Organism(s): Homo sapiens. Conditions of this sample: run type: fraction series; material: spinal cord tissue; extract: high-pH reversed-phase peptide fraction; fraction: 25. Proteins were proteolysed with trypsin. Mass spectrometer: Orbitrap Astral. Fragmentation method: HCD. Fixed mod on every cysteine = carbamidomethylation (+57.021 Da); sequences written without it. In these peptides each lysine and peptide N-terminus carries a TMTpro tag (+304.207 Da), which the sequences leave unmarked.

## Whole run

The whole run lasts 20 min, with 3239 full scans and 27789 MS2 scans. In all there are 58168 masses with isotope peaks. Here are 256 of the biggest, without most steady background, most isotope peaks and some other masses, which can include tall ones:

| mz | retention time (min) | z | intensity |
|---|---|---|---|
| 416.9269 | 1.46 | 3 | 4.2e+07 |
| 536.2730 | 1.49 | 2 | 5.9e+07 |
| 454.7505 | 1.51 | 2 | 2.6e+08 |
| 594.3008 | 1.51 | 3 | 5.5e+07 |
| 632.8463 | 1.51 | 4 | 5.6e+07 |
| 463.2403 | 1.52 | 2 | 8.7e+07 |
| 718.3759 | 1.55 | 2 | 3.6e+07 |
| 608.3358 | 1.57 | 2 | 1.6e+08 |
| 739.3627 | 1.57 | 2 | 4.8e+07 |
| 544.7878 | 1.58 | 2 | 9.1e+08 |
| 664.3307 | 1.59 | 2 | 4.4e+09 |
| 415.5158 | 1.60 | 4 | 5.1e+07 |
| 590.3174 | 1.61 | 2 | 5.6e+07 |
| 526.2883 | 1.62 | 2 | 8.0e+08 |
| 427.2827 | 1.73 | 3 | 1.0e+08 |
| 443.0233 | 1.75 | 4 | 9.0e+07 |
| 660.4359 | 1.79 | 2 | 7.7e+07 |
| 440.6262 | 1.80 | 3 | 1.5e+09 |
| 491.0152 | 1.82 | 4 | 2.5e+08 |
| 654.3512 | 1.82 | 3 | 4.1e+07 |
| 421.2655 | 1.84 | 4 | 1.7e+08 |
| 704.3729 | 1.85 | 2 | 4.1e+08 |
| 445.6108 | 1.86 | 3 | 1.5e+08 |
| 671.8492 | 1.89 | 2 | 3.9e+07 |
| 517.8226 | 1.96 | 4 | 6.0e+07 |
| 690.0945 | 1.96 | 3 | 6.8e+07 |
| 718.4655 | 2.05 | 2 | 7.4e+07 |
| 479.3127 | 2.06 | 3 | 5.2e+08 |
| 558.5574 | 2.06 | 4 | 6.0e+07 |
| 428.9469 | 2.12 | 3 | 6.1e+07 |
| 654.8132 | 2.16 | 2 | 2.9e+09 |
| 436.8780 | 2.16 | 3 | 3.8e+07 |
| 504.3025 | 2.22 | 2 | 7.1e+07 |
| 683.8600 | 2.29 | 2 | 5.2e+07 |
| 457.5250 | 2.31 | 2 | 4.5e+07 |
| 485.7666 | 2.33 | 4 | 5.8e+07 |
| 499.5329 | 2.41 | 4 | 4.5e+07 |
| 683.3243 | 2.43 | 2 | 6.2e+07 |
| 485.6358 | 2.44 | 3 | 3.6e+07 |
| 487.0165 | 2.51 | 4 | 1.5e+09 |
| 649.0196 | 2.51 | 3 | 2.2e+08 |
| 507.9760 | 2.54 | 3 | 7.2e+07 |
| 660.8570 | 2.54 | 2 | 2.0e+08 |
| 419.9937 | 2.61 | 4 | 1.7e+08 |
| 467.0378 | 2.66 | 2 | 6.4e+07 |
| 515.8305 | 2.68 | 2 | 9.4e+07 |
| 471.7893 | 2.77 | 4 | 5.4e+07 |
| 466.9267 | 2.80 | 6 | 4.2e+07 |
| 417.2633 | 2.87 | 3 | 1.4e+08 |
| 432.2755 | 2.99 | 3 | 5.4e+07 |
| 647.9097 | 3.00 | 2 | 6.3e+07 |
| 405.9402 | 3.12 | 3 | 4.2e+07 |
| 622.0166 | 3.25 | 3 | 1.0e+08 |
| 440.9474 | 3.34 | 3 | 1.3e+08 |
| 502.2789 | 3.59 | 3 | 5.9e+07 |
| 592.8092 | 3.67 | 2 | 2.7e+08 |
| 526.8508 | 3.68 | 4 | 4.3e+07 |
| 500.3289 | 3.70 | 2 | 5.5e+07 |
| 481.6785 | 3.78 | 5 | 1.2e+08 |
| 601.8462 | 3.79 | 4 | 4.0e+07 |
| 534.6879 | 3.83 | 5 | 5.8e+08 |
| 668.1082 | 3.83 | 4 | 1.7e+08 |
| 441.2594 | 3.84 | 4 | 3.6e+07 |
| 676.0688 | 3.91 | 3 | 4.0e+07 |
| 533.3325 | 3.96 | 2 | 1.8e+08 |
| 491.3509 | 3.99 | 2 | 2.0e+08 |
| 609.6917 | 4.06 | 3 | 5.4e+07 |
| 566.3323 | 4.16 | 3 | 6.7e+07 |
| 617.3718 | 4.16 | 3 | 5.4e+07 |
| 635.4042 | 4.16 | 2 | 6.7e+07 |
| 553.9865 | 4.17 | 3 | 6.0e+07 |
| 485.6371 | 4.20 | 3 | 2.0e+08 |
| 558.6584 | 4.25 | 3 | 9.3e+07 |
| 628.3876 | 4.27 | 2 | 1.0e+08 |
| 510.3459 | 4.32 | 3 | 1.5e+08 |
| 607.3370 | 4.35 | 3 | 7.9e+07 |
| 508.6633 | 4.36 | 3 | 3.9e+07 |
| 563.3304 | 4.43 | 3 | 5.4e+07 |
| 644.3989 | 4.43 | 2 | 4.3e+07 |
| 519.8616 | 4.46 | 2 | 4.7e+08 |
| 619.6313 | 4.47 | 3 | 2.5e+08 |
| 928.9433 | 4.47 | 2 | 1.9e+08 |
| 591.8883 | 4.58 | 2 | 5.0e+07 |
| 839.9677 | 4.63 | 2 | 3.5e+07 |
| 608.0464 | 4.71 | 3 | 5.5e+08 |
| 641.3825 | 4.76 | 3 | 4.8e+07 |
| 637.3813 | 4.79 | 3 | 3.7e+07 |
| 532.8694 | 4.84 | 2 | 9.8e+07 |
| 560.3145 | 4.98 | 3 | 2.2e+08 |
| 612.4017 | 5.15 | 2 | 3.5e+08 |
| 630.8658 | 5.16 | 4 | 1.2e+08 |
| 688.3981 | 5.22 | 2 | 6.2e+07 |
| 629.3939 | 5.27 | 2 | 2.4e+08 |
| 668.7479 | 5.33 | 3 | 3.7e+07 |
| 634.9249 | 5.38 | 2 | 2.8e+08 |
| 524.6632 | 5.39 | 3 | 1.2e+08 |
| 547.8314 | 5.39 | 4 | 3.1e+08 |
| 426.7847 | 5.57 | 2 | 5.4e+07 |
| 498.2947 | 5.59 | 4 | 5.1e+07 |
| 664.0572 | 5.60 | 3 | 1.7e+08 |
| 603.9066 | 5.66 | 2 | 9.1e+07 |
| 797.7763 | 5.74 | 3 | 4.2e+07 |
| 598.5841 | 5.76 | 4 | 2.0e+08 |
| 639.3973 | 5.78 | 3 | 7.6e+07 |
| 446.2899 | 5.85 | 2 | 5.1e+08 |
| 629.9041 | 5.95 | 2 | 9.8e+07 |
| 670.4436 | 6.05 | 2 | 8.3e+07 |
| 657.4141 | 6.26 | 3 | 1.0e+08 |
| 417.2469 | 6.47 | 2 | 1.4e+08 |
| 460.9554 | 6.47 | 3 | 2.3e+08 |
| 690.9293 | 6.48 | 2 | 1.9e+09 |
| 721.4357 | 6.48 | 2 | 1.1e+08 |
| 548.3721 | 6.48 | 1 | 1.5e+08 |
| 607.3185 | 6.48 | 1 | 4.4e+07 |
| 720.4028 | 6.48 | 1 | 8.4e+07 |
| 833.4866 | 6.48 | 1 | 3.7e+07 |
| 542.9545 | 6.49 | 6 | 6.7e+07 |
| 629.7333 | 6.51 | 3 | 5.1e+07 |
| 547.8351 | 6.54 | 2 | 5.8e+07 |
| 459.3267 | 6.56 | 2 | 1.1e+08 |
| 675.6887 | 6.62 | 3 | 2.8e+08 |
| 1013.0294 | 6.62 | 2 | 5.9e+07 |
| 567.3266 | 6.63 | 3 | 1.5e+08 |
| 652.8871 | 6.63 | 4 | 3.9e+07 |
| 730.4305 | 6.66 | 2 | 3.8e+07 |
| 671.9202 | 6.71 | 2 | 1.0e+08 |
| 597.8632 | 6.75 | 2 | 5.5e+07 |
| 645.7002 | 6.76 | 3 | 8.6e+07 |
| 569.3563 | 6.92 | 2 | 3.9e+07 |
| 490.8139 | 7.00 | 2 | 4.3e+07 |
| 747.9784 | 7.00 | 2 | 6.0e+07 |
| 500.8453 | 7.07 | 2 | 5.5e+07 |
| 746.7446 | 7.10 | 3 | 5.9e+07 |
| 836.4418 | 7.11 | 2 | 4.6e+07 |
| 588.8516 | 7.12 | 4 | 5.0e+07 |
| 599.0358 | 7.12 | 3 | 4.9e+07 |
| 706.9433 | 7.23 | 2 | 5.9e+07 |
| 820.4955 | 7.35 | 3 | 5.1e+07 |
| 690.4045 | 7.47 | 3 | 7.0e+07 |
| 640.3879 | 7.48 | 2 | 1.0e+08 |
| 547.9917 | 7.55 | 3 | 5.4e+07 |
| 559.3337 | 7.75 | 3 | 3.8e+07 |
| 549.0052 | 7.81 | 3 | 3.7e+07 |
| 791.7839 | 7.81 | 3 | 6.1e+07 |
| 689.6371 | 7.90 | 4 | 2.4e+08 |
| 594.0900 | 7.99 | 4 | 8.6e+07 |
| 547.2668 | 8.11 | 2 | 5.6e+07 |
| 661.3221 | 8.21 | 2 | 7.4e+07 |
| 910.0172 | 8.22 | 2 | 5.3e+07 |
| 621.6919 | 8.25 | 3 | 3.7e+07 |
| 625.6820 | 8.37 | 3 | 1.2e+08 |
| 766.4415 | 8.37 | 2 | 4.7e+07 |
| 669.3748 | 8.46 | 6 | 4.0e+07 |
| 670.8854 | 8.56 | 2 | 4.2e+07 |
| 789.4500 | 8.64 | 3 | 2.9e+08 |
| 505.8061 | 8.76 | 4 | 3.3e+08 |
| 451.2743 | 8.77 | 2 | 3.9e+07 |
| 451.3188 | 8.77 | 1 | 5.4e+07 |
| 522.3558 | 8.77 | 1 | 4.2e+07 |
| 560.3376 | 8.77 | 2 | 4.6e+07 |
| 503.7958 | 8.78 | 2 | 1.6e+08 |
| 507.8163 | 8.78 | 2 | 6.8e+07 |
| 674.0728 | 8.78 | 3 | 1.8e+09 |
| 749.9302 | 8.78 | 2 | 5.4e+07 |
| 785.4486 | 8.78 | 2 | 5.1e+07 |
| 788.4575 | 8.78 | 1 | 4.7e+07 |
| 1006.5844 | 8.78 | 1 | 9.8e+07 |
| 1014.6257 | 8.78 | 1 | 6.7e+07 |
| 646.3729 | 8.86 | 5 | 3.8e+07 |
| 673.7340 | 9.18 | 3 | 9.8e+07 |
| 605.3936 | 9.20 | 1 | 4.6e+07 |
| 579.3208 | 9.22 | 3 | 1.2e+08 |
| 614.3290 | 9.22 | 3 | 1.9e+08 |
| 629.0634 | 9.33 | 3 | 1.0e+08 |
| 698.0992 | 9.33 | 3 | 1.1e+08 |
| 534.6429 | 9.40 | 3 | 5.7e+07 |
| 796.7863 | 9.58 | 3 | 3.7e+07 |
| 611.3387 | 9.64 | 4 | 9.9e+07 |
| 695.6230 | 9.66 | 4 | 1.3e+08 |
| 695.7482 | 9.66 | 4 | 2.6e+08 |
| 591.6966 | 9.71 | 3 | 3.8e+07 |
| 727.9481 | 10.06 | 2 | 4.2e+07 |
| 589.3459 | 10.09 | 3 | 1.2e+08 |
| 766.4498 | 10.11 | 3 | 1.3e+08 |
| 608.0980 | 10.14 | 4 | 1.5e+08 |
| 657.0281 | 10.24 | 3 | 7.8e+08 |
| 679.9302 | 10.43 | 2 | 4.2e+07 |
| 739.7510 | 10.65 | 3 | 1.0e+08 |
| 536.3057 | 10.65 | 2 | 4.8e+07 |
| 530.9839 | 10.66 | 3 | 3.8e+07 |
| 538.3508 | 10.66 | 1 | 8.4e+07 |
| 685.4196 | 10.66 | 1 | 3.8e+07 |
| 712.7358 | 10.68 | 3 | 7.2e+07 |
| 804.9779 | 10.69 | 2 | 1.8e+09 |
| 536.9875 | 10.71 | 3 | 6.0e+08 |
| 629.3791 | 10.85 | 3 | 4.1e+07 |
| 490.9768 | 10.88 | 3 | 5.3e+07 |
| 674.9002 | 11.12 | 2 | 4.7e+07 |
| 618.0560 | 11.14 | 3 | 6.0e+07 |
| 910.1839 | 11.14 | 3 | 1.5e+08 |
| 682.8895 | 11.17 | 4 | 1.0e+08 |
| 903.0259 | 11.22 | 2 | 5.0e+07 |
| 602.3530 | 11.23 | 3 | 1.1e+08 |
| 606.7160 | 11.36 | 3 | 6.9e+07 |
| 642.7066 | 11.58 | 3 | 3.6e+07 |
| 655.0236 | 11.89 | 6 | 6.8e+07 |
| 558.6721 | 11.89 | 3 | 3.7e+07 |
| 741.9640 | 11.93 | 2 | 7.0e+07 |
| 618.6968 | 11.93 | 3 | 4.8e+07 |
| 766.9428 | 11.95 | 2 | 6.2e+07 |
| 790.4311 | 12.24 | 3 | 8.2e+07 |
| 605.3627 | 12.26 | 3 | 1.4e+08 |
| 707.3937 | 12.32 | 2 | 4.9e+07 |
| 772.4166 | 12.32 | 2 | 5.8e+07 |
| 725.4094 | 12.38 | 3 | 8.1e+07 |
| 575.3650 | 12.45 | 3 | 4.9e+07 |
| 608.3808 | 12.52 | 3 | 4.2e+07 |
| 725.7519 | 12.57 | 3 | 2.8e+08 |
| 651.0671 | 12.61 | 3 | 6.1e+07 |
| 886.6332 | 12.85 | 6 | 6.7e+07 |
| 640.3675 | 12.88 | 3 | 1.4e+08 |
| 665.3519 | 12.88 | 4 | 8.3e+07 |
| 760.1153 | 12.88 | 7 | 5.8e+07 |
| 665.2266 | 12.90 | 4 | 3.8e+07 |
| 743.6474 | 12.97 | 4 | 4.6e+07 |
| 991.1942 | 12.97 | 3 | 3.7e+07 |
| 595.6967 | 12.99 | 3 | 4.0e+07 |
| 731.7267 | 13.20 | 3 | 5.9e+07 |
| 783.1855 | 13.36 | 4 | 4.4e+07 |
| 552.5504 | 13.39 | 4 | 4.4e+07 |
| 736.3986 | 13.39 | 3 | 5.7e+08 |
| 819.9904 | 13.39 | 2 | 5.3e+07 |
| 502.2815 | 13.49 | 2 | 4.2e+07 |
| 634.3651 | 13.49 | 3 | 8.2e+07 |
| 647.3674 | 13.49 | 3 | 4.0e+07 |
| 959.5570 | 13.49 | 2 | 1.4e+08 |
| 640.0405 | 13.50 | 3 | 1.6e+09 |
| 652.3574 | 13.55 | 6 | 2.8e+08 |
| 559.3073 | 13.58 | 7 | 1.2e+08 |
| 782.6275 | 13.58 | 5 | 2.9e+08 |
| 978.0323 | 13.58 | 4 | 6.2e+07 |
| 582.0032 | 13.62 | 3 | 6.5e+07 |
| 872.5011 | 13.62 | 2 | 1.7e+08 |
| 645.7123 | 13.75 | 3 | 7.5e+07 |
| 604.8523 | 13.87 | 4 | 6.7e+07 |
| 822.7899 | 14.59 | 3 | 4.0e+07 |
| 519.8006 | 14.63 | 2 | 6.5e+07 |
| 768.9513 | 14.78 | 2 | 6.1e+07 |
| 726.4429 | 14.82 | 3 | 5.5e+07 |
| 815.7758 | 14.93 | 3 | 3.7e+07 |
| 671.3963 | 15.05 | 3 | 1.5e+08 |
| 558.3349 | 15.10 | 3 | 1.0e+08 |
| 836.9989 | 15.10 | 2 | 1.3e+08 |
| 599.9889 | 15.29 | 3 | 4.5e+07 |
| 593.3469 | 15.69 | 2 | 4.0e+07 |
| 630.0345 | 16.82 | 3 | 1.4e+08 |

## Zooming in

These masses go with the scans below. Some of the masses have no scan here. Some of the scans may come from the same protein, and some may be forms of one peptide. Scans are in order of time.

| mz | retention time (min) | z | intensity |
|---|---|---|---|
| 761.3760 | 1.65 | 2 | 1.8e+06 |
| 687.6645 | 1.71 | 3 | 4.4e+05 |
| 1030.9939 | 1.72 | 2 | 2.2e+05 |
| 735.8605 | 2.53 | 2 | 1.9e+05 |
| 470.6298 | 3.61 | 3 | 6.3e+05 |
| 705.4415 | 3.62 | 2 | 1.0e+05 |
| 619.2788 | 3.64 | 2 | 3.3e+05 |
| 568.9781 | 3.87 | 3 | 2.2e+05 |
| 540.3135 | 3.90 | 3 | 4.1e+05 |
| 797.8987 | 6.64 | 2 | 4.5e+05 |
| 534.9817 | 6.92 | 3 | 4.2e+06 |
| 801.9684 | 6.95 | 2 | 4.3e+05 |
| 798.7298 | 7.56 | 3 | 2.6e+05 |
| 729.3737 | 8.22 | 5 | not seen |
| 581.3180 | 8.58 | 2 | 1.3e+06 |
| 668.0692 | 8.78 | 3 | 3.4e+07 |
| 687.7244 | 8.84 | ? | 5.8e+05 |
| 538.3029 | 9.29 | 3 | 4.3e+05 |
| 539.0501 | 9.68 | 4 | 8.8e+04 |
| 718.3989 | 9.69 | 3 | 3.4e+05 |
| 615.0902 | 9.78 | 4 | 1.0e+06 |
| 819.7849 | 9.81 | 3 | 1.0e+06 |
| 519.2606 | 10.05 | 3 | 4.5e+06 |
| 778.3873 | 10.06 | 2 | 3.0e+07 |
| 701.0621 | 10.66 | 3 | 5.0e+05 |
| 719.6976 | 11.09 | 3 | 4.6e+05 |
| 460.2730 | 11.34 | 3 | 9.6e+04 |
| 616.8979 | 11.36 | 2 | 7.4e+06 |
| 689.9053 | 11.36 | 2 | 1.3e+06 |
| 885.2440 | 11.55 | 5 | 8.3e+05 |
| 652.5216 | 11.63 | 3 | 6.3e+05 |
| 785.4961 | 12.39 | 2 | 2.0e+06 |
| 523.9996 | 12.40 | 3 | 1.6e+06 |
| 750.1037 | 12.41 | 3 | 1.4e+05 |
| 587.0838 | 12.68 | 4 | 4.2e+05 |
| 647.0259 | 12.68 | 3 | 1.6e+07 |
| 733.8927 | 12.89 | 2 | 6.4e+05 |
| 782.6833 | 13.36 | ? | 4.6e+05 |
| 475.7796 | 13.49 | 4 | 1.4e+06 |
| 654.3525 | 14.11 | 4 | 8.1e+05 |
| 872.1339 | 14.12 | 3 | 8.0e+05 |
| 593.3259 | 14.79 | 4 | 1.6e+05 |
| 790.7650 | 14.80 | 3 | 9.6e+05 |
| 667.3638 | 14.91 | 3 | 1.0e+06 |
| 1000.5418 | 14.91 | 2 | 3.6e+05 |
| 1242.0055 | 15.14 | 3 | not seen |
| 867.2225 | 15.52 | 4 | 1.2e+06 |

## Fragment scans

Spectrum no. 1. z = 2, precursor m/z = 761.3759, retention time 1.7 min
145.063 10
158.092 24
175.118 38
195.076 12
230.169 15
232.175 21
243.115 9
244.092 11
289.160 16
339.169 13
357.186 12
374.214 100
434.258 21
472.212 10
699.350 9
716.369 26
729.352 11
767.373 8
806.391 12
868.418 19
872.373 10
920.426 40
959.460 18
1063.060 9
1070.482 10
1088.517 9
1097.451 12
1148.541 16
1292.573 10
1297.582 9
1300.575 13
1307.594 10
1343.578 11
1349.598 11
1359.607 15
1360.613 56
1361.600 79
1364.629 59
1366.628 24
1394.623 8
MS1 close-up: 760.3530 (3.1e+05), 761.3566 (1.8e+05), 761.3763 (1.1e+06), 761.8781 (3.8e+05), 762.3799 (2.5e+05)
Shortlist:
  EEGGENLDQAR (prob. 99%)
Annotated peaks: y3 = 374.214 | b6 = 920.426 | y1 = 175.118 | y6 = 716.369 | y1-NH3 = 158.092 | b1 = 434.258 | y9 = 959.460 | b8 = 1148.541 | b5 = 806.391 | y3-NH3 = 357.186 | internal-EN = 244.092 | y10-H2O = 1070.482 | y4-NH3 = 472.212 | y6-NH3 = 699.350 | y10 = 1088.517

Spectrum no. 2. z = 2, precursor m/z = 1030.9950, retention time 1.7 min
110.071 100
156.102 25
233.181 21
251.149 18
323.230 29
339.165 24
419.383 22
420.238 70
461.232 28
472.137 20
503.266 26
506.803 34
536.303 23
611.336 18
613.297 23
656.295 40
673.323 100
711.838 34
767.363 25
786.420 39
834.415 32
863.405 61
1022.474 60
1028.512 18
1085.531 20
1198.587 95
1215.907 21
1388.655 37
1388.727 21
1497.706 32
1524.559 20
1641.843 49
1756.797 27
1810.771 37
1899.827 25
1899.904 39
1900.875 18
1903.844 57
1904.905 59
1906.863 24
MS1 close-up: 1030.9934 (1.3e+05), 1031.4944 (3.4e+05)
Shortlist:
  DGSP(ox)GEP(ox)GANGLP(ox)GAAGER (prob. 40%)
Annotated peaks: y7 = 673.323 | y13 = 1198.587 | b1 = 420.238 | b6 = 863.405 | p-NH3++ = 1022.474 | y7-NH3 = 656.295 | y8 = 786.420 | b12 = 1388.655 | y16 = 1497.706 | y5 = 503.266 | a3 = 536.303 | y12 = 1085.531 | y11 = 1028.512

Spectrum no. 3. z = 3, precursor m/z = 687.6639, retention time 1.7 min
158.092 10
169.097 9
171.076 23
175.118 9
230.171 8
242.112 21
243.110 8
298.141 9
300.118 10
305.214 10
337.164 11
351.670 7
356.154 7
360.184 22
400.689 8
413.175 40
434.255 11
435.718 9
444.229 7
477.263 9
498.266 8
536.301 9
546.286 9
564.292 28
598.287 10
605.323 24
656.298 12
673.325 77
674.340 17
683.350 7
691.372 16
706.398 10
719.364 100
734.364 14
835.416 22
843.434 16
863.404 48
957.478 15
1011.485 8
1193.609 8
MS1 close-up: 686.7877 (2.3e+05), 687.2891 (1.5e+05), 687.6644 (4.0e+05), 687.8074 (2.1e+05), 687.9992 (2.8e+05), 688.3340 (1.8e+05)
Shortlist:
  DGSP(ox)GEP(ox)GANGLP(ox)GAAGER (prob. 40%)
Annotated peaks: y7 = 673.325 | b6 = 863.404 | internal-P(ox)GANG = 413.175 | b3 = 564.292 | internal-P(ox)GA = 242.112 | y9 = 843.434 | y10 = 957.478 | b5 = 734.364 | y7-NH3 = 656.298 | y7++ = 337.164 | internal-P(ox)GE = 300.118 | y1-NH3 = 158.092 | whole tag = 305.214 | y1 = 175.118 | a3 = 536.301 | b3-H2O = 546.286 | b2 = 477.263 | internal-GAN = 243.110 | y11-NH3 = 1011.485 | internal-P(ox)GAN = 356.154

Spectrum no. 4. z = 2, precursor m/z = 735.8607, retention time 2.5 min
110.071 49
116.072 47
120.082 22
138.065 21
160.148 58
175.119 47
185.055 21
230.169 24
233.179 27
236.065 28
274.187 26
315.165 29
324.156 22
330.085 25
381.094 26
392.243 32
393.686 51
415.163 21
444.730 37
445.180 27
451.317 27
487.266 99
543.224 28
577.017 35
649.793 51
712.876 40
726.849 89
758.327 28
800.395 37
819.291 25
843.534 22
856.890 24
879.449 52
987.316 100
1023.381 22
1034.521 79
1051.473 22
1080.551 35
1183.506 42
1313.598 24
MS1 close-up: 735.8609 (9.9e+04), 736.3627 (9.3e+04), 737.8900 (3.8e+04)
Shortlist:
  DGDEFNNSIR (prob. 90%)
Annotated peaks: p-H2O++ = 726.849 | y7 = 879.449 | y1 = 175.119 | b8 = 1183.506 | a1 = 392.243 | internal-NSI = 315.165 | immonium F = 120.082 | y9 = 1051.473

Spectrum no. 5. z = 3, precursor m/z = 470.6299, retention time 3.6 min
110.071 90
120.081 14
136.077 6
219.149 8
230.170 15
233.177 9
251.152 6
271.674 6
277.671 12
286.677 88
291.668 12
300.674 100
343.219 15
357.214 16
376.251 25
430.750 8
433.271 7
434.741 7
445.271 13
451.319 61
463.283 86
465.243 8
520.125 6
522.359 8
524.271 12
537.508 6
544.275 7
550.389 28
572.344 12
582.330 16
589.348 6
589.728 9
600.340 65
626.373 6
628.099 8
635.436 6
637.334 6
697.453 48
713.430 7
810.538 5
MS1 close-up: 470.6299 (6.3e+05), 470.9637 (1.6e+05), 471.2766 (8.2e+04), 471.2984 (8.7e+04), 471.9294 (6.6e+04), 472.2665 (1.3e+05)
Shortlist:
  ASHIFVK (prob. 99%)
Annotated peaks: b3++ = 300.674 | immonium H = 110.071 | b2 = 463.283 | b3 = 600.340 | y1 = 451.319 | y3 = 697.453 | y2 = 550.389 | b1 = 376.251 | b3-H2O = 582.330 | b4++ = 357.214 | immonium F = 120.081 | b2-H2O = 445.271 | a3 = 572.344 | b3-H2O++ = 291.668 | b5++ = 430.750 | b4 = 713.430 | internal-HI = 251.152 | y4 = 810.538

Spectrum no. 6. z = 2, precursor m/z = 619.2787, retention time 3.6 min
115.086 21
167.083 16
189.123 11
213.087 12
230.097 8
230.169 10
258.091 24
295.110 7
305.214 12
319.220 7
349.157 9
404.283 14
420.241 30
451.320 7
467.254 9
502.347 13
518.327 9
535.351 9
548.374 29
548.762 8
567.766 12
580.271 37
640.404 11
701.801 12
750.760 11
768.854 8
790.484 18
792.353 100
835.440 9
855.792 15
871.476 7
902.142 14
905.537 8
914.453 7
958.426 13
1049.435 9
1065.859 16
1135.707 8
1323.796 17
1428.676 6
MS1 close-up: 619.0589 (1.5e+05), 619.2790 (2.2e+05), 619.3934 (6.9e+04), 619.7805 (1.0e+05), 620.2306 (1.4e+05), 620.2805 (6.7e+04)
Shortlist:
  DCPDPCIG (prob. 98%)
Annotated peaks: b4 = 792.353 | b2 = 580.271 | b1 = 420.241 | whole tag = 305.214 | y2 = 189.123 | b6 = 1049.435 | y3 = 349.157

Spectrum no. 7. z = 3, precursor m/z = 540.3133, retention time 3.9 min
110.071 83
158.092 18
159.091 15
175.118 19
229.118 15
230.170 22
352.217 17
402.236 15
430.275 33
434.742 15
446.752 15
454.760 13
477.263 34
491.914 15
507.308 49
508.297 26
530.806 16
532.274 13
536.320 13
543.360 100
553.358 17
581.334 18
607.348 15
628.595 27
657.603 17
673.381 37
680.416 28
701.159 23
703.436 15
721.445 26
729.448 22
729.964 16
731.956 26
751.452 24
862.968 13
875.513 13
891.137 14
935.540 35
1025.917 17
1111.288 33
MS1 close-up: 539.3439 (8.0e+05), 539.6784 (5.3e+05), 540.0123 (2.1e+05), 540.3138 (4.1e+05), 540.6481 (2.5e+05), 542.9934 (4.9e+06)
Shortlist:
  TTITM(ox)AHLLAAR (prob. 99%)
Annotated peaks: y5 = 543.360 | immonium H = 110.071 | b2 = 507.308 | y9-CH4SO = 935.540 | y4 = 430.275 | y6 = 680.416 | b4 = 721.445 | y7 = 751.452 | y1 = 175.118 | y1-NH3 = 158.092 | b4-H2O = 703.436 | b6-CH4SO = 875.513

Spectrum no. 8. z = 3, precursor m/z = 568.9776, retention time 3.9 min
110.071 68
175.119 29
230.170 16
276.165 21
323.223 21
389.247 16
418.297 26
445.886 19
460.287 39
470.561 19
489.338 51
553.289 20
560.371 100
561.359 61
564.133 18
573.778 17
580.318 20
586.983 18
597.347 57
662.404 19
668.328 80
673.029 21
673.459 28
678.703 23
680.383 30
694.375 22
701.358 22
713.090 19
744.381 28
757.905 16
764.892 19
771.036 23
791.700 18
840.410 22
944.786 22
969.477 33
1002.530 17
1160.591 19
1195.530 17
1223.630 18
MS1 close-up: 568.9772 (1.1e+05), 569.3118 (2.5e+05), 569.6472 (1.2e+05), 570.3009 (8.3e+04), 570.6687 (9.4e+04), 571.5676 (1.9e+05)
Shortlist:
  IAALQCM(ox)HALTR (prob. 99%)
Annotated peaks: b3 = 560.371 | immonium H = 110.071 | y5 = 597.347 | b2 = 489.338 | y4 = 460.287 | y6-CH4SO = 680.383 | y1 = 175.119 | y6 = 744.381 | b4 = 673.459 | b1 = 418.297 | y7-CH4SO = 840.410 | y2 = 276.165 | y5-NH3 = 580.318 | y11-CH4SO = 1223.630 | y3 = 389.247

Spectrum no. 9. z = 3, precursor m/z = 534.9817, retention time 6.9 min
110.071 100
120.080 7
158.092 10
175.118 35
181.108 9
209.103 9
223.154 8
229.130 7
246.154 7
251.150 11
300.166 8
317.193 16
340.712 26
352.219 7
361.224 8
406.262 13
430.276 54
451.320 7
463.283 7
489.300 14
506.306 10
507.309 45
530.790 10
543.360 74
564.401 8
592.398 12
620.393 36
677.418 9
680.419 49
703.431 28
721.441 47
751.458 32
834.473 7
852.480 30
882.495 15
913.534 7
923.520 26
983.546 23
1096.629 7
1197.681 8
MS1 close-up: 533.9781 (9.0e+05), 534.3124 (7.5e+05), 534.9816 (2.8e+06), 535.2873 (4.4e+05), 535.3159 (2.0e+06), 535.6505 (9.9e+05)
Relative to scan 7, this peptide measures about 15.99 Da lighter. Shared peaks include that scan's b2, b4, y1, y4, y5, y6 and y7.
Shortlist:
  TTITMAHLLAAR (prob. 99%)
Annotated peaks: immonium H = 110.071 | y5 = 543.360 | y4 = 430.276 | y6 = 680.419 | b4 = 721.441 | b2 = 507.309 | b3 = 620.393 | y1 = 175.118 | y7 = 751.458 | b5 = 852.480 | b4-H2O = 703.431 | b6 = 923.520 | y6++ = 340.712 | y9 = 983.546 | y3 = 317.193 | y8 = 882.495 | b2-H2O = 489.300 | b1 = 406.262 | a3 = 592.398 | internal-HL = 251.150 | b7++ = 530.790 | y1-NH3 = 158.092 | internal-AH-CO = 181.108 | internal-AH = 209.103 | y3-NH3 = 300.166 | internal-HL-CO = 223.154 | y11 = 1197.681 | y10 = 1096.629 | y2-NH3 = 229.130 | b5-H2O = 834.473 | y2 = 246.154

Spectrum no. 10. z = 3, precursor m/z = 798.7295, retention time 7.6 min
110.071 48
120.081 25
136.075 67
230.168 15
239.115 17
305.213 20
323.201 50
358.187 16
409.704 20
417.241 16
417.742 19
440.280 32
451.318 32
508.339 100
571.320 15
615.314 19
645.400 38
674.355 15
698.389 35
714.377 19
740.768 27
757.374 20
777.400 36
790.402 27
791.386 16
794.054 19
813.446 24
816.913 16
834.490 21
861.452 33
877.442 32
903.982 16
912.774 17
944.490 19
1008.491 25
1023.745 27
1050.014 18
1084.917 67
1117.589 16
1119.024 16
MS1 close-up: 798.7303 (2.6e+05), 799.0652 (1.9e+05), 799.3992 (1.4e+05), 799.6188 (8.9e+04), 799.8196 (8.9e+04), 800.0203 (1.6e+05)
Shortlist:
  YM(ox)VYMFQYDSTHGK (prob. 98%)
Annotated peaks: y2 = 508.339 | immonium Y = 136.075 | y3++ = 323.201 | immonium H = 110.071 | y3 = 645.400 | p-CH4SO+++ = 777.400 | a1 = 440.280 | y1 = 451.318 | b4 = 877.442 | immonium F = 120.081 | b5 = 1008.491 | b4-CH4SO = 813.446 | whole tag = 305.213 | b3 = 714.377 | b2 = 615.314 | internal-TH = 239.115 | y5++ = 417.241

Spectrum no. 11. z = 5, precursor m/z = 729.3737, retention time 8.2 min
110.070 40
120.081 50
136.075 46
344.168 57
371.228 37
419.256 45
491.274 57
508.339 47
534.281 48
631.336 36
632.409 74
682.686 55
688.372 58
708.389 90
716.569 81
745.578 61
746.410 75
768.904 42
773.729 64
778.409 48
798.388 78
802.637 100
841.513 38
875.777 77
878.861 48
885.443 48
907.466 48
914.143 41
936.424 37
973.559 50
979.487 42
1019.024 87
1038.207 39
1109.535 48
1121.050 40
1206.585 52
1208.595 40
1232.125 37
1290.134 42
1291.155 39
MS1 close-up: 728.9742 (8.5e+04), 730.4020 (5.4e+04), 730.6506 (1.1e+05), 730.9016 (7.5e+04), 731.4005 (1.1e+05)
Shortlist: not identified

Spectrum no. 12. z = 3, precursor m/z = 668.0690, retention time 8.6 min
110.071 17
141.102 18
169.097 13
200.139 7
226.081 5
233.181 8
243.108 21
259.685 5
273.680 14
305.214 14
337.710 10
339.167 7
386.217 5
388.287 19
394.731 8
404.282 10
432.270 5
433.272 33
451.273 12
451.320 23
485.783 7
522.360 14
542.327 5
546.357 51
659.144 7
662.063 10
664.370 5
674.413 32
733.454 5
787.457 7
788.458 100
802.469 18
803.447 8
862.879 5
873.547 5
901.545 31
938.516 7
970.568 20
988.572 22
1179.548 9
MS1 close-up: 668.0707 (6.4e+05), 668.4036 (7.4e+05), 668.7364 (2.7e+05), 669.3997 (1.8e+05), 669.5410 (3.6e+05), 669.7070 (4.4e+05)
Shortlist:
  GALQNIIPAST(-h2o)GAAK (prob. 80%)
  GALQNIIPAS(-h2o)TGAAK (prob. 10%)
Annotated peaks, taking the likeliest candidate: b5 = 788.458 | b3 = 546.357 | b2 = 433.272 | b4 = 674.413 | b6 = 901.545 | y1 = 451.320 | y8 = 988.572 | internal-QN = 243.108 | y8-H2O = 970.568 | y6-H2O = 802.469 | internal-PA-CO = 141.102 | y2 = 522.360 | whole tag = 305.214 | internal-PA = 169.097 | p-H2O+++ = 662.063 | y6-NH3 = 803.447 | y8-H2O++ = 485.783 | internal-PAST(-h2o) = 339.167 | y9-H2O++ = 542.327 | a6 = 873.547 | y5 = 733.454

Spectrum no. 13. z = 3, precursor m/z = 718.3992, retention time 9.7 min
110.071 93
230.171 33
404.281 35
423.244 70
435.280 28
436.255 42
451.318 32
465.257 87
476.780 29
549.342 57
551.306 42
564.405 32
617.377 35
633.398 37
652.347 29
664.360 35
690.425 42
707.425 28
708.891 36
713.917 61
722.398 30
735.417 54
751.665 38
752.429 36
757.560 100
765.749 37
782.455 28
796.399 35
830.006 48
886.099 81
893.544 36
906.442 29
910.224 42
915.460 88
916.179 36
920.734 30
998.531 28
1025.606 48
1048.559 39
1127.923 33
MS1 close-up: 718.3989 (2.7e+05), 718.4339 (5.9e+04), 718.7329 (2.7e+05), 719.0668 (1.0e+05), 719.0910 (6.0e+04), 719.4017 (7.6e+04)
Shortlist:
  MLWHGAQAGAFDLK (prob. 99%)
Annotated peaks: immonium H = 110.071 | b5++ = 465.257 | b2 = 549.342 | b3 = 735.417 | y7 = 1025.606 | b1 = 436.255 | b10++ = 664.360 | y2 = 564.405 | y1 = 451.318 | a3 = 707.425

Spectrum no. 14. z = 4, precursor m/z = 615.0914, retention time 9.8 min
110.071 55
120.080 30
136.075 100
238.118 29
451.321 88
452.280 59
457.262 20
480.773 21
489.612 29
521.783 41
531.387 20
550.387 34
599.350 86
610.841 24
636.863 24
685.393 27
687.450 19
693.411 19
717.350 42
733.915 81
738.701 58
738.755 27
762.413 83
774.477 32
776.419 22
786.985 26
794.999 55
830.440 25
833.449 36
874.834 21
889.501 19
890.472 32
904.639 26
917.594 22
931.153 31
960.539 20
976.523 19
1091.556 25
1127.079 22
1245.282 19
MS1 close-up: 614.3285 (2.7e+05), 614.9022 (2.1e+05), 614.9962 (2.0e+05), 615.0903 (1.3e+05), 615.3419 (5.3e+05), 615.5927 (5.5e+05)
Shortlist:
  FFYAGTPPAGLAADSHVK (prob. 99%)
Annotated peaks: immonium Y = 136.075 | y1 = 451.321 | b2 = 599.350 | b3 = 762.413 | y12++ = 733.915 | b1 = 452.280 | immonium H = 110.071 | b4 = 833.449 | y2 = 550.387 | y4 = 774.477 | b5 = 890.472 | immonium F = 120.080 | y12+++ = 489.612 | y11++ = 685.393 | y10++ = 636.863 | y6++ = 480.773 | y6 = 960.539 | y11+++ = 457.262 | y3 = 687.450 | y5 = 889.501

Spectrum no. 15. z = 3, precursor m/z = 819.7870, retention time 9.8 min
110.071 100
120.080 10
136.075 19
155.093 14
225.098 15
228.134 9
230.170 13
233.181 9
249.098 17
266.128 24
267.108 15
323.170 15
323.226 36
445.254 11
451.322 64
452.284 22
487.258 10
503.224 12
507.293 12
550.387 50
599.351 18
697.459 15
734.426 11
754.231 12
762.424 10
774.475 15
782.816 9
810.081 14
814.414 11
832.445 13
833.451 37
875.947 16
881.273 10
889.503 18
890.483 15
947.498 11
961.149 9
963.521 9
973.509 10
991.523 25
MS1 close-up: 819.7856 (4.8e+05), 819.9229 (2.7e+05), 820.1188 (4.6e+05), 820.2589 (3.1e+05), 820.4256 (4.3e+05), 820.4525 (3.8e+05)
Same neutral mass as scan 14, in a different charge state and at about the same time. Recurring here: that scan's b2, b3, b4, b5, y1, y2, y4 and y5.
Shortlist:
  FFYAGTPPAGLAADSHVK (prob. 99%)
Annotated peaks: immonium H = 110.071 | y1 = 451.322 | y2 = 550.387 | b4 = 833.451 | b6 = 991.523 | b1 = 452.284 | immonium Y = 136.075 | y5 = 889.503 | b2 = 599.351 | b5 = 890.483 | internal-PPAG = 323.170 | internal-SH = 225.098 | y4 = 774.475 | y7-H2O++ = 507.293 | y5++ = 445.254 | a3 = 734.426 | immonium F = 120.080 | b6-H2O = 973.509 | b3 = 762.424 | a6 = 963.521

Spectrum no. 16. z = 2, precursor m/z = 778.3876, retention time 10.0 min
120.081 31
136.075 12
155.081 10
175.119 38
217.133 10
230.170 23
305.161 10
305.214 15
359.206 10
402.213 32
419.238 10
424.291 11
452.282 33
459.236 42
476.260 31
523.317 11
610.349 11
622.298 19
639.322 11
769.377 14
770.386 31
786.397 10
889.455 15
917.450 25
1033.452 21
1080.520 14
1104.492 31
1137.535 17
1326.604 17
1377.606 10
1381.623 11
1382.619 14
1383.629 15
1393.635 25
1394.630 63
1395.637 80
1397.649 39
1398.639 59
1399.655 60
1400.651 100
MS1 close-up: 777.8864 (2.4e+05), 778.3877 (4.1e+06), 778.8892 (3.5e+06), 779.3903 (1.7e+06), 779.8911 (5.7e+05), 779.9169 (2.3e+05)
Shortlist:
  FASCFYGPFR (prob. 99%)
Annotated peaks: y4-NH3 = 459.236 | y1 = 175.119 | b1 = 452.282 | y3-NH3 = 402.213 | immonium F = 120.081 | y9 = 1104.492 | b4 = 770.386 | y4 = 476.260 | b5 = 917.450 | y8 = 1033.452 | y5-NH3 = 622.298 | b7 = 1137.535 | whole tag = 305.214 | a5 = 889.455 | p-H2O++ = 769.377 | b6 = 1080.520 | immonium Y = 136.075 | b2 = 523.317 | y5 = 639.322 | a1 = 424.291 | b3 = 610.349 | y3 = 419.238 | y2-NH3 = 305.161 | y6 = 786.397 | internal-GP = 155.081

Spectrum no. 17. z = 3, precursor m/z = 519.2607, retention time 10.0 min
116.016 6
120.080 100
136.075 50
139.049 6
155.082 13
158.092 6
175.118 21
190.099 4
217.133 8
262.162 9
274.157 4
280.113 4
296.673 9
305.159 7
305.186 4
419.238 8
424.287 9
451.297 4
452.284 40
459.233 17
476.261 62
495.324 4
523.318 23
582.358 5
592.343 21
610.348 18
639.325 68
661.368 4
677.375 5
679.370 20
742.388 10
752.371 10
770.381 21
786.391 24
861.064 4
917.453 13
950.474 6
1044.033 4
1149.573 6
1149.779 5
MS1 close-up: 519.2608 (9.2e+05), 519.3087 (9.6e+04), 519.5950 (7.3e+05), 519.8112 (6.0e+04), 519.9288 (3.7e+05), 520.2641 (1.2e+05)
The same neutral mass as scan 16, in a different charge state and at about the same time. Shared peaks include scan 16's b3, b4, b5, y1, y3, y4, y5 and y6.
Shortlist:
  FASCFYGPFR (prob. 99%)
Annotated peaks: immonium F = 120.080 | y5 = 639.325 | y4 = 476.261 | immonium Y = 136.075 | b1 = 452.284 | y6 = 786.391 | b2 = 523.318 | b4 = 770.381 | y1 = 175.118 | b3-H2O = 592.343 | b3 = 610.348 | y4-NH3 = 459.233 | internal-GP = 155.082 | b5 = 917.453 | b4-H2O = 752.371 | a4 = 742.388 | a1 = 424.287 | y3 = 419.238 | y2-NH3 = 305.159 | y1-NH3 = 158.092 | a3 = 582.358 | a2 = 495.324

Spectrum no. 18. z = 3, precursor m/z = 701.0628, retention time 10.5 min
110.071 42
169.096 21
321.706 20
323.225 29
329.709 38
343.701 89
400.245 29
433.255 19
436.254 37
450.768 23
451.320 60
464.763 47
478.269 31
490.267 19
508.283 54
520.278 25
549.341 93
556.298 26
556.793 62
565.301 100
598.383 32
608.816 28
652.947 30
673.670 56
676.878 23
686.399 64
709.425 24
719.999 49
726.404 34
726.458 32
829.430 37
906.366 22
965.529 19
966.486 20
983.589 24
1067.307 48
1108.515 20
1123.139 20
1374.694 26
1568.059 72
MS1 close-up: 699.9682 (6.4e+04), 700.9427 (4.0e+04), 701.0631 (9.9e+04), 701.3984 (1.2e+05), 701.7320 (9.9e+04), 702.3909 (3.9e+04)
Shortlist:
  MIHLESNFVQFK (prob. 99%)
Annotated peaks: b7++ = 565.301 | b2 = 549.341 | b3++ = 343.701 | b3 = 686.399 | b7-NH3++ = 556.793 | y1 = 451.320 | b6++ = 508.283 | b5++ = 464.763 | immonium H = 110.071 | b1 = 436.254 | y2 = 598.383 | y3 = 726.458 | b4++ = 400.245 | b7-H2O++ = 556.298 | y3-NH3 = 709.425

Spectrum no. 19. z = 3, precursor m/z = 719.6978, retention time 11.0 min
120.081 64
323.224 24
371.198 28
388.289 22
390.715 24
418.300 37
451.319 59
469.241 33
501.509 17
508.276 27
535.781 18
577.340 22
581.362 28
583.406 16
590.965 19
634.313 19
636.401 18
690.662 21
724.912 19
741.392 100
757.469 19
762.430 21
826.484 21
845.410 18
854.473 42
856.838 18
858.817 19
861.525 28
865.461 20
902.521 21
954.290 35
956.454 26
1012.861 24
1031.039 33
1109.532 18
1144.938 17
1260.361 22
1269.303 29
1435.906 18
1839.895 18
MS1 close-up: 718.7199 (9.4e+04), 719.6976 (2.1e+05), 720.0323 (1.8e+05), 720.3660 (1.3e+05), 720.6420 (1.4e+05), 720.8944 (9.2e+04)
Shortlist:
  LYCLFAECCGQK (prob. 99%)
Annotated peaks: b3 = 741.392 | immonium F = 120.081 | y1 = 451.319 | b4 = 854.473 | b1 = 418.300 | b2 = 581.362 | y5 = 956.454 | a4 = 826.484 | y3 = 636.401

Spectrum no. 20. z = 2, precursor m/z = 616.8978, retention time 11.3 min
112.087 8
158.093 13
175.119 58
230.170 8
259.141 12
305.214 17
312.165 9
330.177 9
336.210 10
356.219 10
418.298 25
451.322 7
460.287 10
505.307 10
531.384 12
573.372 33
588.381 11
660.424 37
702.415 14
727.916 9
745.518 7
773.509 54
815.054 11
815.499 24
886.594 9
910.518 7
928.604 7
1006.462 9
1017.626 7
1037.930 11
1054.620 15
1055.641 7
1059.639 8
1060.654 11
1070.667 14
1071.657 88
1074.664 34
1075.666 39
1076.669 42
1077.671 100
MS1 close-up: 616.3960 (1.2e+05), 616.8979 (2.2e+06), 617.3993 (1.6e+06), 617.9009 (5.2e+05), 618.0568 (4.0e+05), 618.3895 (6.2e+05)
Shortlist:
  LIEILATR (prob. 99%)
Annotated peaks: y1 = 175.119 | b4 = 773.509 | b3 = 660.424 | y5 = 573.372 | b1 = 418.298 | y7 = 815.499 | whole tag = 305.214 | y6 = 702.415 | y1-NH3 = 158.093 | y2-NH3 = 259.141 | b2 = 531.384 | y4 = 460.287 | internal-IEI = 356.219 | y3-NH3 = 330.177 | b5 = 886.594 | immonium R-NH3 = 112.087 | a4 = 745.518

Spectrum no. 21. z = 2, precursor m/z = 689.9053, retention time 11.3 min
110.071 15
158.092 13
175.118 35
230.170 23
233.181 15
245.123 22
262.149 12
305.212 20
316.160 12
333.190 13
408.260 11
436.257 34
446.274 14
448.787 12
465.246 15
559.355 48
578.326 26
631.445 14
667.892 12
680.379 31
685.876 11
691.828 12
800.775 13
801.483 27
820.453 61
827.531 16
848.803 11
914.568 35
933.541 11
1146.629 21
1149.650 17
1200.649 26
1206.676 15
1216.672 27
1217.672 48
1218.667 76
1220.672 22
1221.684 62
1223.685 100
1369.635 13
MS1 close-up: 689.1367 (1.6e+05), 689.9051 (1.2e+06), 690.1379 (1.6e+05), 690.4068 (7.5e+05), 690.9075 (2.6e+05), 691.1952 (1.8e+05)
Shortlist:
  CLIEILASR (prob. 99%)
Annotated peaks: b4 = 820.453 | y5 = 559.355 | y8 = 914.568 | y1 = 175.118 | y7 = 801.483 | b2 = 578.326 | y2-NH3 = 245.123 | whole tag = 305.212 | b1 = 465.246 | y4 = 446.274 | y1-NH3 = 158.092 | y3 = 333.190 | y2 = 262.149 | y3-NH3 = 316.160 | y8-H2O++ = 448.787 | b5 = 933.541

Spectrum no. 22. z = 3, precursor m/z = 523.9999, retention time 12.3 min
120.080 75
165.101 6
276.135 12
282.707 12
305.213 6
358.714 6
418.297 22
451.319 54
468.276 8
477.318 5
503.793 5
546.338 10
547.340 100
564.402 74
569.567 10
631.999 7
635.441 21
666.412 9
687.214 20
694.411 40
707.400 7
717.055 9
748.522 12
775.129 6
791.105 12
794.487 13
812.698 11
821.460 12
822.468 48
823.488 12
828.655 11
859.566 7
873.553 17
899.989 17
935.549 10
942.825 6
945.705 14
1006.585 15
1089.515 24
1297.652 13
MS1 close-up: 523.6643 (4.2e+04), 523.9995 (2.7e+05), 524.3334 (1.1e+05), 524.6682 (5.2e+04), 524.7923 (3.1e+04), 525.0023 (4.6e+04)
Shortlist:
  LEFQLALK (prob. 99%)
Annotated peaks: b2 = 547.340 | immonium F = 120.080 | y2 = 564.402 | y1 = 451.319 | b4 = 822.468 | b3 = 694.411 | b1 = 418.297 | y3 = 635.441 | b6 = 1006.585 | y4 = 748.522 | y2++ = 282.707 | internal-FQ = 276.135 | b5 = 935.549 | a3 = 666.412 | whole tag = 305.213

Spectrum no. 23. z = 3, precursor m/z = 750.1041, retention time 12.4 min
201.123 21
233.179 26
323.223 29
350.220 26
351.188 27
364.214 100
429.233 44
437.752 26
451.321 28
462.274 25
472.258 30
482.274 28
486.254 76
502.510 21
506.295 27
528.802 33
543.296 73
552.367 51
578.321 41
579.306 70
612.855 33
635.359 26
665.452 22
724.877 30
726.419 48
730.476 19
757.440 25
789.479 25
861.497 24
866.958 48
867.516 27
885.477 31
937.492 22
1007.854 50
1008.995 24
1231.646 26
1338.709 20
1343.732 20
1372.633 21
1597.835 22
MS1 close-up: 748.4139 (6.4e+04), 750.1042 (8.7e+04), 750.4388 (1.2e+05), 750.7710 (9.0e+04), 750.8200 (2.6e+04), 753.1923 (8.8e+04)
Shortlist:
  GGLGHMNIALLSDLTK (prob. 99%)
Annotated peaks: b7++ = 486.254 | y2 = 552.367 | b5 = 726.419 | b6++ = 429.233 | b9++ = 578.321 | y1 = 451.321 | y5 = 867.516 | y3 = 665.452

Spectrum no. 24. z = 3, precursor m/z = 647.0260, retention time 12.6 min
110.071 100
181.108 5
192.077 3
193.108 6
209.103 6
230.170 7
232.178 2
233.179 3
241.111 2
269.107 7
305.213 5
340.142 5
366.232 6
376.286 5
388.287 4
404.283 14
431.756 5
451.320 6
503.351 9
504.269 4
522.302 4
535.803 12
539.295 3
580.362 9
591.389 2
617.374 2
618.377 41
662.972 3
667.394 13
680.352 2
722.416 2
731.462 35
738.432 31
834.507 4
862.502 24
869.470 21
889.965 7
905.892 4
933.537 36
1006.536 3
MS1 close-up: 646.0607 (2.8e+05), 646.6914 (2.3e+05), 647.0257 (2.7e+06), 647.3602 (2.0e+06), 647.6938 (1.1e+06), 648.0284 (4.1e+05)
Shortlist:
  VVDLMAHMASKE (prob. 99%)
Annotated peaks: immonium H = 110.071 | b3 = 618.377 | b6 = 933.537 | b4 = 731.462 | y4 = 738.432 | b5 = 862.502 | y5 = 869.470 | b1 = 404.283 | y3 = 667.394 | b7++ = 535.803 | y2 = 580.362 | b2 = 503.351 | internal-HM = 269.107 | internal-AH = 209.103 | internal-AH-CO = 181.108 | a1 = 376.286 | internal-MAH = 340.142 | whole tag = 305.213 | a5 = 834.507 | y6 = 1006.536 | internal-MASK = 722.416 | internal-HM-CO = 241.111 | b10++ = 680.352

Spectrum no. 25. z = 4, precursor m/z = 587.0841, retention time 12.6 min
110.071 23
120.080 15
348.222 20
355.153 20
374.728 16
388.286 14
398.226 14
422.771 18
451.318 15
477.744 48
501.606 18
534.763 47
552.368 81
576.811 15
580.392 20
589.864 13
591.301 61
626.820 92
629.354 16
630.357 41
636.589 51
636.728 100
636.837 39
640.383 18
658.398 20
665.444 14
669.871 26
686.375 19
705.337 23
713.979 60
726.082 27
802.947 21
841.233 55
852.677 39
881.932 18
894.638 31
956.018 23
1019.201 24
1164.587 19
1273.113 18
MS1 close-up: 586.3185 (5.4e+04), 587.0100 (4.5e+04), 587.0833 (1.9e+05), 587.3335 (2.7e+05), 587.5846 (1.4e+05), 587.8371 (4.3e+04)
Relative to scan 23, this peptide measures about 97.02 Da heavier. Recurring here: scan 23's y1, y2 and y3. Shifted by that mass, divided by the ion's charge: that scan's b6++ to 477.744 (b7++ here), b7++ to 534.763 (b8++ here), b9++ to 626.820 (b10++ here).
Shortlist:
  N(-nh3)GGLGHMNIALLSDLTK (prob. 70%)
Annotated peaks: b10++ = 626.820 | y2 = 552.368 | b9++ = 591.301 | b7++ = 477.744 | b8++ = 534.763 | immonium H = 110.071 | b9-NH3 = 1164.587 | b5 = 686.375 | b4 = 629.354 | y1 = 451.318 | y3 = 665.444

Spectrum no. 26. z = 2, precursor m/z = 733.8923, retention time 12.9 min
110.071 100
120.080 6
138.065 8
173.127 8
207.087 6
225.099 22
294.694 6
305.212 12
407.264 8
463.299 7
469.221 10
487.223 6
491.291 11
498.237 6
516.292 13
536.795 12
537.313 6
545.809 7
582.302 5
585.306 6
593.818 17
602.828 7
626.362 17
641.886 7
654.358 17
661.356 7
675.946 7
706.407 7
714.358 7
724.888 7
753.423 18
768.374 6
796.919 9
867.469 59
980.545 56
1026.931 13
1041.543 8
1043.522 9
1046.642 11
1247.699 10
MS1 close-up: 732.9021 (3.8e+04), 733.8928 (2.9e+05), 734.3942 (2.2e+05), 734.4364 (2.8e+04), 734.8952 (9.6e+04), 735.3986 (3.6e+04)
Shortlist:
  WYVNLHSLM (prob. 98%)
Annotated peaks: immonium H = 110.071 | b4 = 867.469 | b5 = 980.545 | internal-HS = 225.099 | b3 = 753.423 | b2 = 654.358 | b7-H2O++ = 593.818 | a2 = 626.362 | whole tag = 305.212 | b1 = 491.291 | y4-H2O = 469.221 | p-H2O++ = 724.888 | a1 = 463.299 | b7++ = 602.828 | y6 = 714.358 | internal-HS-H2O = 207.087 | y5-H2O = 582.302

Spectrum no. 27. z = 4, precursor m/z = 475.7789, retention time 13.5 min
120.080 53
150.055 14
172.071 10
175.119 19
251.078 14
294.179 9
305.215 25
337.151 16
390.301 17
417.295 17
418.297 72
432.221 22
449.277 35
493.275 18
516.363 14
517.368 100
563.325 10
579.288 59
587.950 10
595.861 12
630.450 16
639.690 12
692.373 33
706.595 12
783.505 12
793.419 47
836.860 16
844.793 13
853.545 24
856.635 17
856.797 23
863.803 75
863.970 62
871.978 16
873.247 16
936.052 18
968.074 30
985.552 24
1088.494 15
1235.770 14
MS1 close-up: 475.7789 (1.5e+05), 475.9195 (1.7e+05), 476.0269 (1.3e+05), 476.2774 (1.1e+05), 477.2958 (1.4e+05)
Shortlist: unassigned

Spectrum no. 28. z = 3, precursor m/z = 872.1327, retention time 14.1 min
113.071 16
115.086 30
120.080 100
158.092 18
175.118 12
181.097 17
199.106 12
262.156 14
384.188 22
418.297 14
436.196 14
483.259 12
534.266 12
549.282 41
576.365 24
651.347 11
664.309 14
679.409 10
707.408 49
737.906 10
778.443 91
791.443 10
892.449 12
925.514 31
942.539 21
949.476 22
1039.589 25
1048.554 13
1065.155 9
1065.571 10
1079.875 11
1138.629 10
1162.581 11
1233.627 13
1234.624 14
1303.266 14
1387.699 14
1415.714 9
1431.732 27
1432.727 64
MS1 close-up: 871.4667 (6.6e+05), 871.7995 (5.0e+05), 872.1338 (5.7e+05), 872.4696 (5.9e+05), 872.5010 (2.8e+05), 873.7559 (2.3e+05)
Shortlist:
  LTGMAFRVPTANVSVVDLTCR selected as M+3 (prob. 55%)
  LTGMAFRVPTAN(deam)VSVVDLTCR selected as M+2 (prob. 35%)
Annotated peaks, taking the likeliest candidate: immonium F = 120.080 | b5 = 778.443 | y13 isotope = 1432.727 | b4 = 707.408 | y4 = 549.282 | b6 = 925.514 | y13 = 1431.732 | b3 = 576.365 | internal-PTAN = 384.188 | y8 = 949.476 | y1-NH3 = 158.092 | internal-PT-H2O = 181.097 | y11 isotope = 1234.624 | y5 = 664.309 | y3 = 436.196 | b1 = 418.297 | y11 = 1233.627 | y9 = 1048.554 | internal-PTANV = 483.259 | internal-PT = 199.106 | y1 = 175.118 | y10 = 1162.581 | a4 = 679.409

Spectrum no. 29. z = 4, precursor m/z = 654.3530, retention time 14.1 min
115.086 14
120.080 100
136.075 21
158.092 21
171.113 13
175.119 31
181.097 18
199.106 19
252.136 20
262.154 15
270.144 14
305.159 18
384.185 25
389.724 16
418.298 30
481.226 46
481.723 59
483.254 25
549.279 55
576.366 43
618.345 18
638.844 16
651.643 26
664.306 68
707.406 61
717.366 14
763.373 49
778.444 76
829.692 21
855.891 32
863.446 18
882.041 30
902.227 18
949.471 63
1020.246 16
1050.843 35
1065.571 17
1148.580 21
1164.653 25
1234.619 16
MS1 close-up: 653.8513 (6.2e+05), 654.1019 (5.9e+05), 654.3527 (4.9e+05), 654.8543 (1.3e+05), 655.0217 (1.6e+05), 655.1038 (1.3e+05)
Shortlist:
  LTGMAFRVPTAN(deam)VSVVDLTCR selected as M+2 (prob. 90%)
Annotated peaks: immonium F = 120.080 | b5 = 778.444 | y5 = 664.306 | y8 = 949.471 | b4 = 707.406 | y4 = 549.279 | y6 = 763.373 | b3 = 576.366 | y1 = 175.119 | b1 = 418.298 | y1-NH3 = 158.092 | internal-PT = 199.106 | internal-PT-H2O = 181.097 | y11 = 1234.619 | internal-PTA = 270.144 | internal-PT-CO = 171.113

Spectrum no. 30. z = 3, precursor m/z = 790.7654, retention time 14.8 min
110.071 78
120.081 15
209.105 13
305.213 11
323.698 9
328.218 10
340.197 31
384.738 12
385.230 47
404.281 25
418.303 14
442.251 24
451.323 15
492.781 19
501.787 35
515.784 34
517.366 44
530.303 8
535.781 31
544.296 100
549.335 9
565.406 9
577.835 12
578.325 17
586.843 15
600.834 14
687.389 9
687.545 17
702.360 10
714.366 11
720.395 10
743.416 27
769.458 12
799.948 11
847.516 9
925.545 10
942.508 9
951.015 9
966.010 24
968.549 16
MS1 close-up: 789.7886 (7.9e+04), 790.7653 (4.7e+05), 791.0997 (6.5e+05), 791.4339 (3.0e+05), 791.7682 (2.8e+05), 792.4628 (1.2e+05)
Shortlist:
  VIHDNFGIVEGLMTTVHAI (prob. 99%)
Annotated peaks: b7++ = 544.296 | immonium H = 110.071 | b4++ = 385.230 | b2 = 517.366 | b6++ = 515.784 | y3 = 340.197 | b7-NH3++ = 535.781 | b1 = 404.281 | b5++ = 442.251 | immonium F = 120.081 | b8++ = 600.834 | b4 = 769.458 | whole tag = 305.213 | b12++ = 799.948 | y9 = 942.508

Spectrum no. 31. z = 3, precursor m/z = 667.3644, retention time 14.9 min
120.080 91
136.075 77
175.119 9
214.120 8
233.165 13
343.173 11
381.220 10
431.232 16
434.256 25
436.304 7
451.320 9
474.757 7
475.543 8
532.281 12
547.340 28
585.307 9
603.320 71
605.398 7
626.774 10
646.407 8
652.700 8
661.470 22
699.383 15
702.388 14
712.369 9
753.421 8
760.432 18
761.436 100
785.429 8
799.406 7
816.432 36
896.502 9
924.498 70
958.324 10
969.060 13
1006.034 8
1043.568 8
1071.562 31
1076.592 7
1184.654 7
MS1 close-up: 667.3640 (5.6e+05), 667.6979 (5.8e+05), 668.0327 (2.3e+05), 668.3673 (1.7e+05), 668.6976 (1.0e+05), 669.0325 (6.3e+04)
Shortlist:
  ELVDYFLNVATAQGR (prob. 99%)
Annotated peaks: b4 = 761.436 | immonium F = 120.080 | immonium Y = 136.075 | y6 = 603.320 | b5 = 924.498 | y8 = 816.432 | b6 = 1071.562 | b2 = 547.340 | b1 = 434.256 | y4 = 431.232 | y7 = 702.388 | y5 = 532.281 | y3-NH3 = 343.173 | y6-H2O = 585.307 | y1 = 175.119 | a5 = 896.502 | internal-NV = 214.120 | a6 = 1043.568 | b3 = 646.407 | y10 = 1076.592 | b7 = 1184.654 | y8-NH3 = 799.406

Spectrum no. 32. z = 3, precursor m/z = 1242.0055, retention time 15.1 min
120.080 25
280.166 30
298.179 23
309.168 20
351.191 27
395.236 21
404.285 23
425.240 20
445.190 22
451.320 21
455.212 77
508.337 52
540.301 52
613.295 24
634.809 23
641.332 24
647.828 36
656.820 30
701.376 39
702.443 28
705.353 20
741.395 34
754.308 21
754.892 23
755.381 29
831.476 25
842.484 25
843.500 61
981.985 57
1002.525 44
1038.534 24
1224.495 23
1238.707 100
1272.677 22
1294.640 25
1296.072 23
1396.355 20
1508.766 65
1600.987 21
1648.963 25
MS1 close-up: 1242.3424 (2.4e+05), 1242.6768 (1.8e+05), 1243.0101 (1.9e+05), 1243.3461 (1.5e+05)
Shortlist:
  VHCPVCGPTPVPLEDLPVTLPNIASFTGK (prob. 90%)
Annotated peaks: y9 = 1238.707 | internal-PLED = 455.212 | b11 = 1508.766 | y5 = 843.500 | b15++ = 981.985 | y2 = 508.337 | b3 = 701.376 | b9-H2O++ = 647.828 | internal-TPV-H2O = 280.166 | b9++ = 656.820 | b3++ = 351.191 | y13 = 1648.963 | b9-H2O = 1294.640 | immonium F = 120.080 | b16++ = 1038.534 | b11++ = 754.892 | internal-TPV = 298.179 | b1 = 404.285 | y1 = 451.320 | b10++ = 705.353 | internal-DLPV = 425.240

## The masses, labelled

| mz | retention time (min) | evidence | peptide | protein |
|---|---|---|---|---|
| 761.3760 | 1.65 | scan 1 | EEGGENLDQAR | ANXA6 |
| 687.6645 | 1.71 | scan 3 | DGSP(ox)GEP(ox)GANGLP(ox)GAAGER (only a guess) | COL3A1, if the peptide is right |
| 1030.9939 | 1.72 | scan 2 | DGSP(ox)GEP(ox)GANGLP(ox)GAAGER (only a guess) | COL3A1, if the peptide is right |
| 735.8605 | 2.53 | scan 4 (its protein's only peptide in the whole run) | DGDEFNNSIR | DOCK5 (rests on one peptide) |
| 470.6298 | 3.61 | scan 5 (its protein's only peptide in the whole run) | ASHIFVK | TJP1 (rests on one peptide) |
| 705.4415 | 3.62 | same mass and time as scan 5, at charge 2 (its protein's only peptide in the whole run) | ASHIFVK | TJP1 (rests on one peptide) |
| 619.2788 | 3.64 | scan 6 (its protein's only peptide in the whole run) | DCPDPCIG | ASAH1 (rests on one peptide) |
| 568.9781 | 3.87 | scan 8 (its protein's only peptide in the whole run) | IAALQCM(ox)HALTR | MMS19 (rests on one peptide) |
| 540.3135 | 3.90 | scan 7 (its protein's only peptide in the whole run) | TTITM(ox)AHLLAAR | FAM98B (rests on one peptide) |
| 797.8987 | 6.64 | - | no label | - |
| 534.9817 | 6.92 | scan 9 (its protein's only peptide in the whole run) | TTITMAHLLAAR | FAM98B (rests on one peptide) |
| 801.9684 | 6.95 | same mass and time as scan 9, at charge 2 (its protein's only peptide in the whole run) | TTITMAHLLAAR | FAM98B (rests on one peptide) |
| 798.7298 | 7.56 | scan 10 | YM(ox)VYMFQYDSTHGK | GAPDH |
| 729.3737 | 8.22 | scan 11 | no label | - |
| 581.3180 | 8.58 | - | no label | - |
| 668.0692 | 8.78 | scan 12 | GALQNIIPAST(-h2o)GAAK (site uncertain) | GAPDH |
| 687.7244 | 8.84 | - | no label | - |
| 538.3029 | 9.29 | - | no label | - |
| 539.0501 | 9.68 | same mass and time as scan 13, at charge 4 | MLWHGAQAGAFDLK | ALAD |
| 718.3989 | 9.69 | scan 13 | MLWHGAQAGAFDLK | ALAD |
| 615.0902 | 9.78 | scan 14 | FFYAGTPPAGLAADSHVK | ENDOD1 |
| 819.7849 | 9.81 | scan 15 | FFYAGTPPAGLAADSHVK | ENDOD1 |
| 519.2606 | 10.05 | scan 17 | FASCFYGPFR | ALAD |
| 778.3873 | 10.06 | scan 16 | FASCFYGPFR | ALAD |
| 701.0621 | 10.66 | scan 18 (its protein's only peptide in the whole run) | MIHLESNFVQFK | TRAPPC10 (rests on one peptide) |
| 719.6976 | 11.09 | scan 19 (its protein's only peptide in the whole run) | LYCLFAECCGQK | TOR1A (rests on one peptide) |
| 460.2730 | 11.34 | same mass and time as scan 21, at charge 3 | CLIEILASR | ANXA6 (or a close relative) |
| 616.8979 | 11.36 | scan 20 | LIEILATR | ANXA6 |
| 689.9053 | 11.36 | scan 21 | CLIEILASR | ANXA6 (or a close relative) |
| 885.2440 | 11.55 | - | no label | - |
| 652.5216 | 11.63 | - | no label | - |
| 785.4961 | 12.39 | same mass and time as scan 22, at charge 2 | LEFQLALK | STIP1 |
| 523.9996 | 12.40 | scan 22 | LEFQLALK | STIP1 |
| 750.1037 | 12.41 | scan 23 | GGLGHMNIALLSDLTK | PRDX3 |
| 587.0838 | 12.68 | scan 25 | N(-nh3)GGLGHMNIALLSDLTK (uncertain) | PRDX3, if the peptide is right |
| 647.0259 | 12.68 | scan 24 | VVDLMAHMASKE | GAPDH |
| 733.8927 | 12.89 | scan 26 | WYVNLHSLM | ENDOD1 |
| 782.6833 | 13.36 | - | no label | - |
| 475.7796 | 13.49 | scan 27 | no label | - |
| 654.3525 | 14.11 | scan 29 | LTGMAFRVPTAN(deam)VSVVDLTCR selected as M+2 | GAPDH |
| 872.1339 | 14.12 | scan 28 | LTGMAFRVPTANVSVVDLTCR selected as M+3 (uncertain) | GAPDH |
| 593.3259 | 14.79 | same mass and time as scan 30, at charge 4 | VIHDNFGIVEGLMTTVHAI | GAPDH |
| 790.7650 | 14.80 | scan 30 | VIHDNFGIVEGLMTTVHAI | GAPDH |
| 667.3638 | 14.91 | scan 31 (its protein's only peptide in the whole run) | ELVDYFLNVATAQGR | MAN2B1 (rests on one peptide) |
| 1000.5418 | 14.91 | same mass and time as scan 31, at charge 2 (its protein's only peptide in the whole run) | ELVDYFLNVATAQGR | MAN2B1 (rests on one peptide) |
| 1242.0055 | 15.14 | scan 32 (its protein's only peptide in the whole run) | VHCPVCGPTPVPLEDLPVTLPNIASFTGK | LARS2 (rests on one peptide) |
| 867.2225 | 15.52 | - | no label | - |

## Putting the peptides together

- Scans 1, 20 and 21: 3 peptides of Annexin A6 (ANXA6, P08133). These scans cover residues 114-122, 458-465 and 510-520 of its 673 residues. 1 of the peptides could also come from a close relative.
- Scans 10, 12, 24, 28, 29 and 30: 5 peptides of Glyceraldehyde-3-phosphate dehydrogenase (GAPDH, P04406). These scans cover residues 42-55, 163-181, 201-215, 228-248 and 324-335 of its 335 residues.
- Scans 13, 16 and 17: 2 peptides of Delta-aminolevulinic acid dehydratase (ALAD, P13716). These scans cover residues 200-209 and 284-297 of its 330 residues.
- Scans 14, 15 and 26: 2 peptides of Endonuclease domain-containing 1 protein (ENDOD1, O94919). These scans cover residues 37-54 and 174-182 of its 500 residues.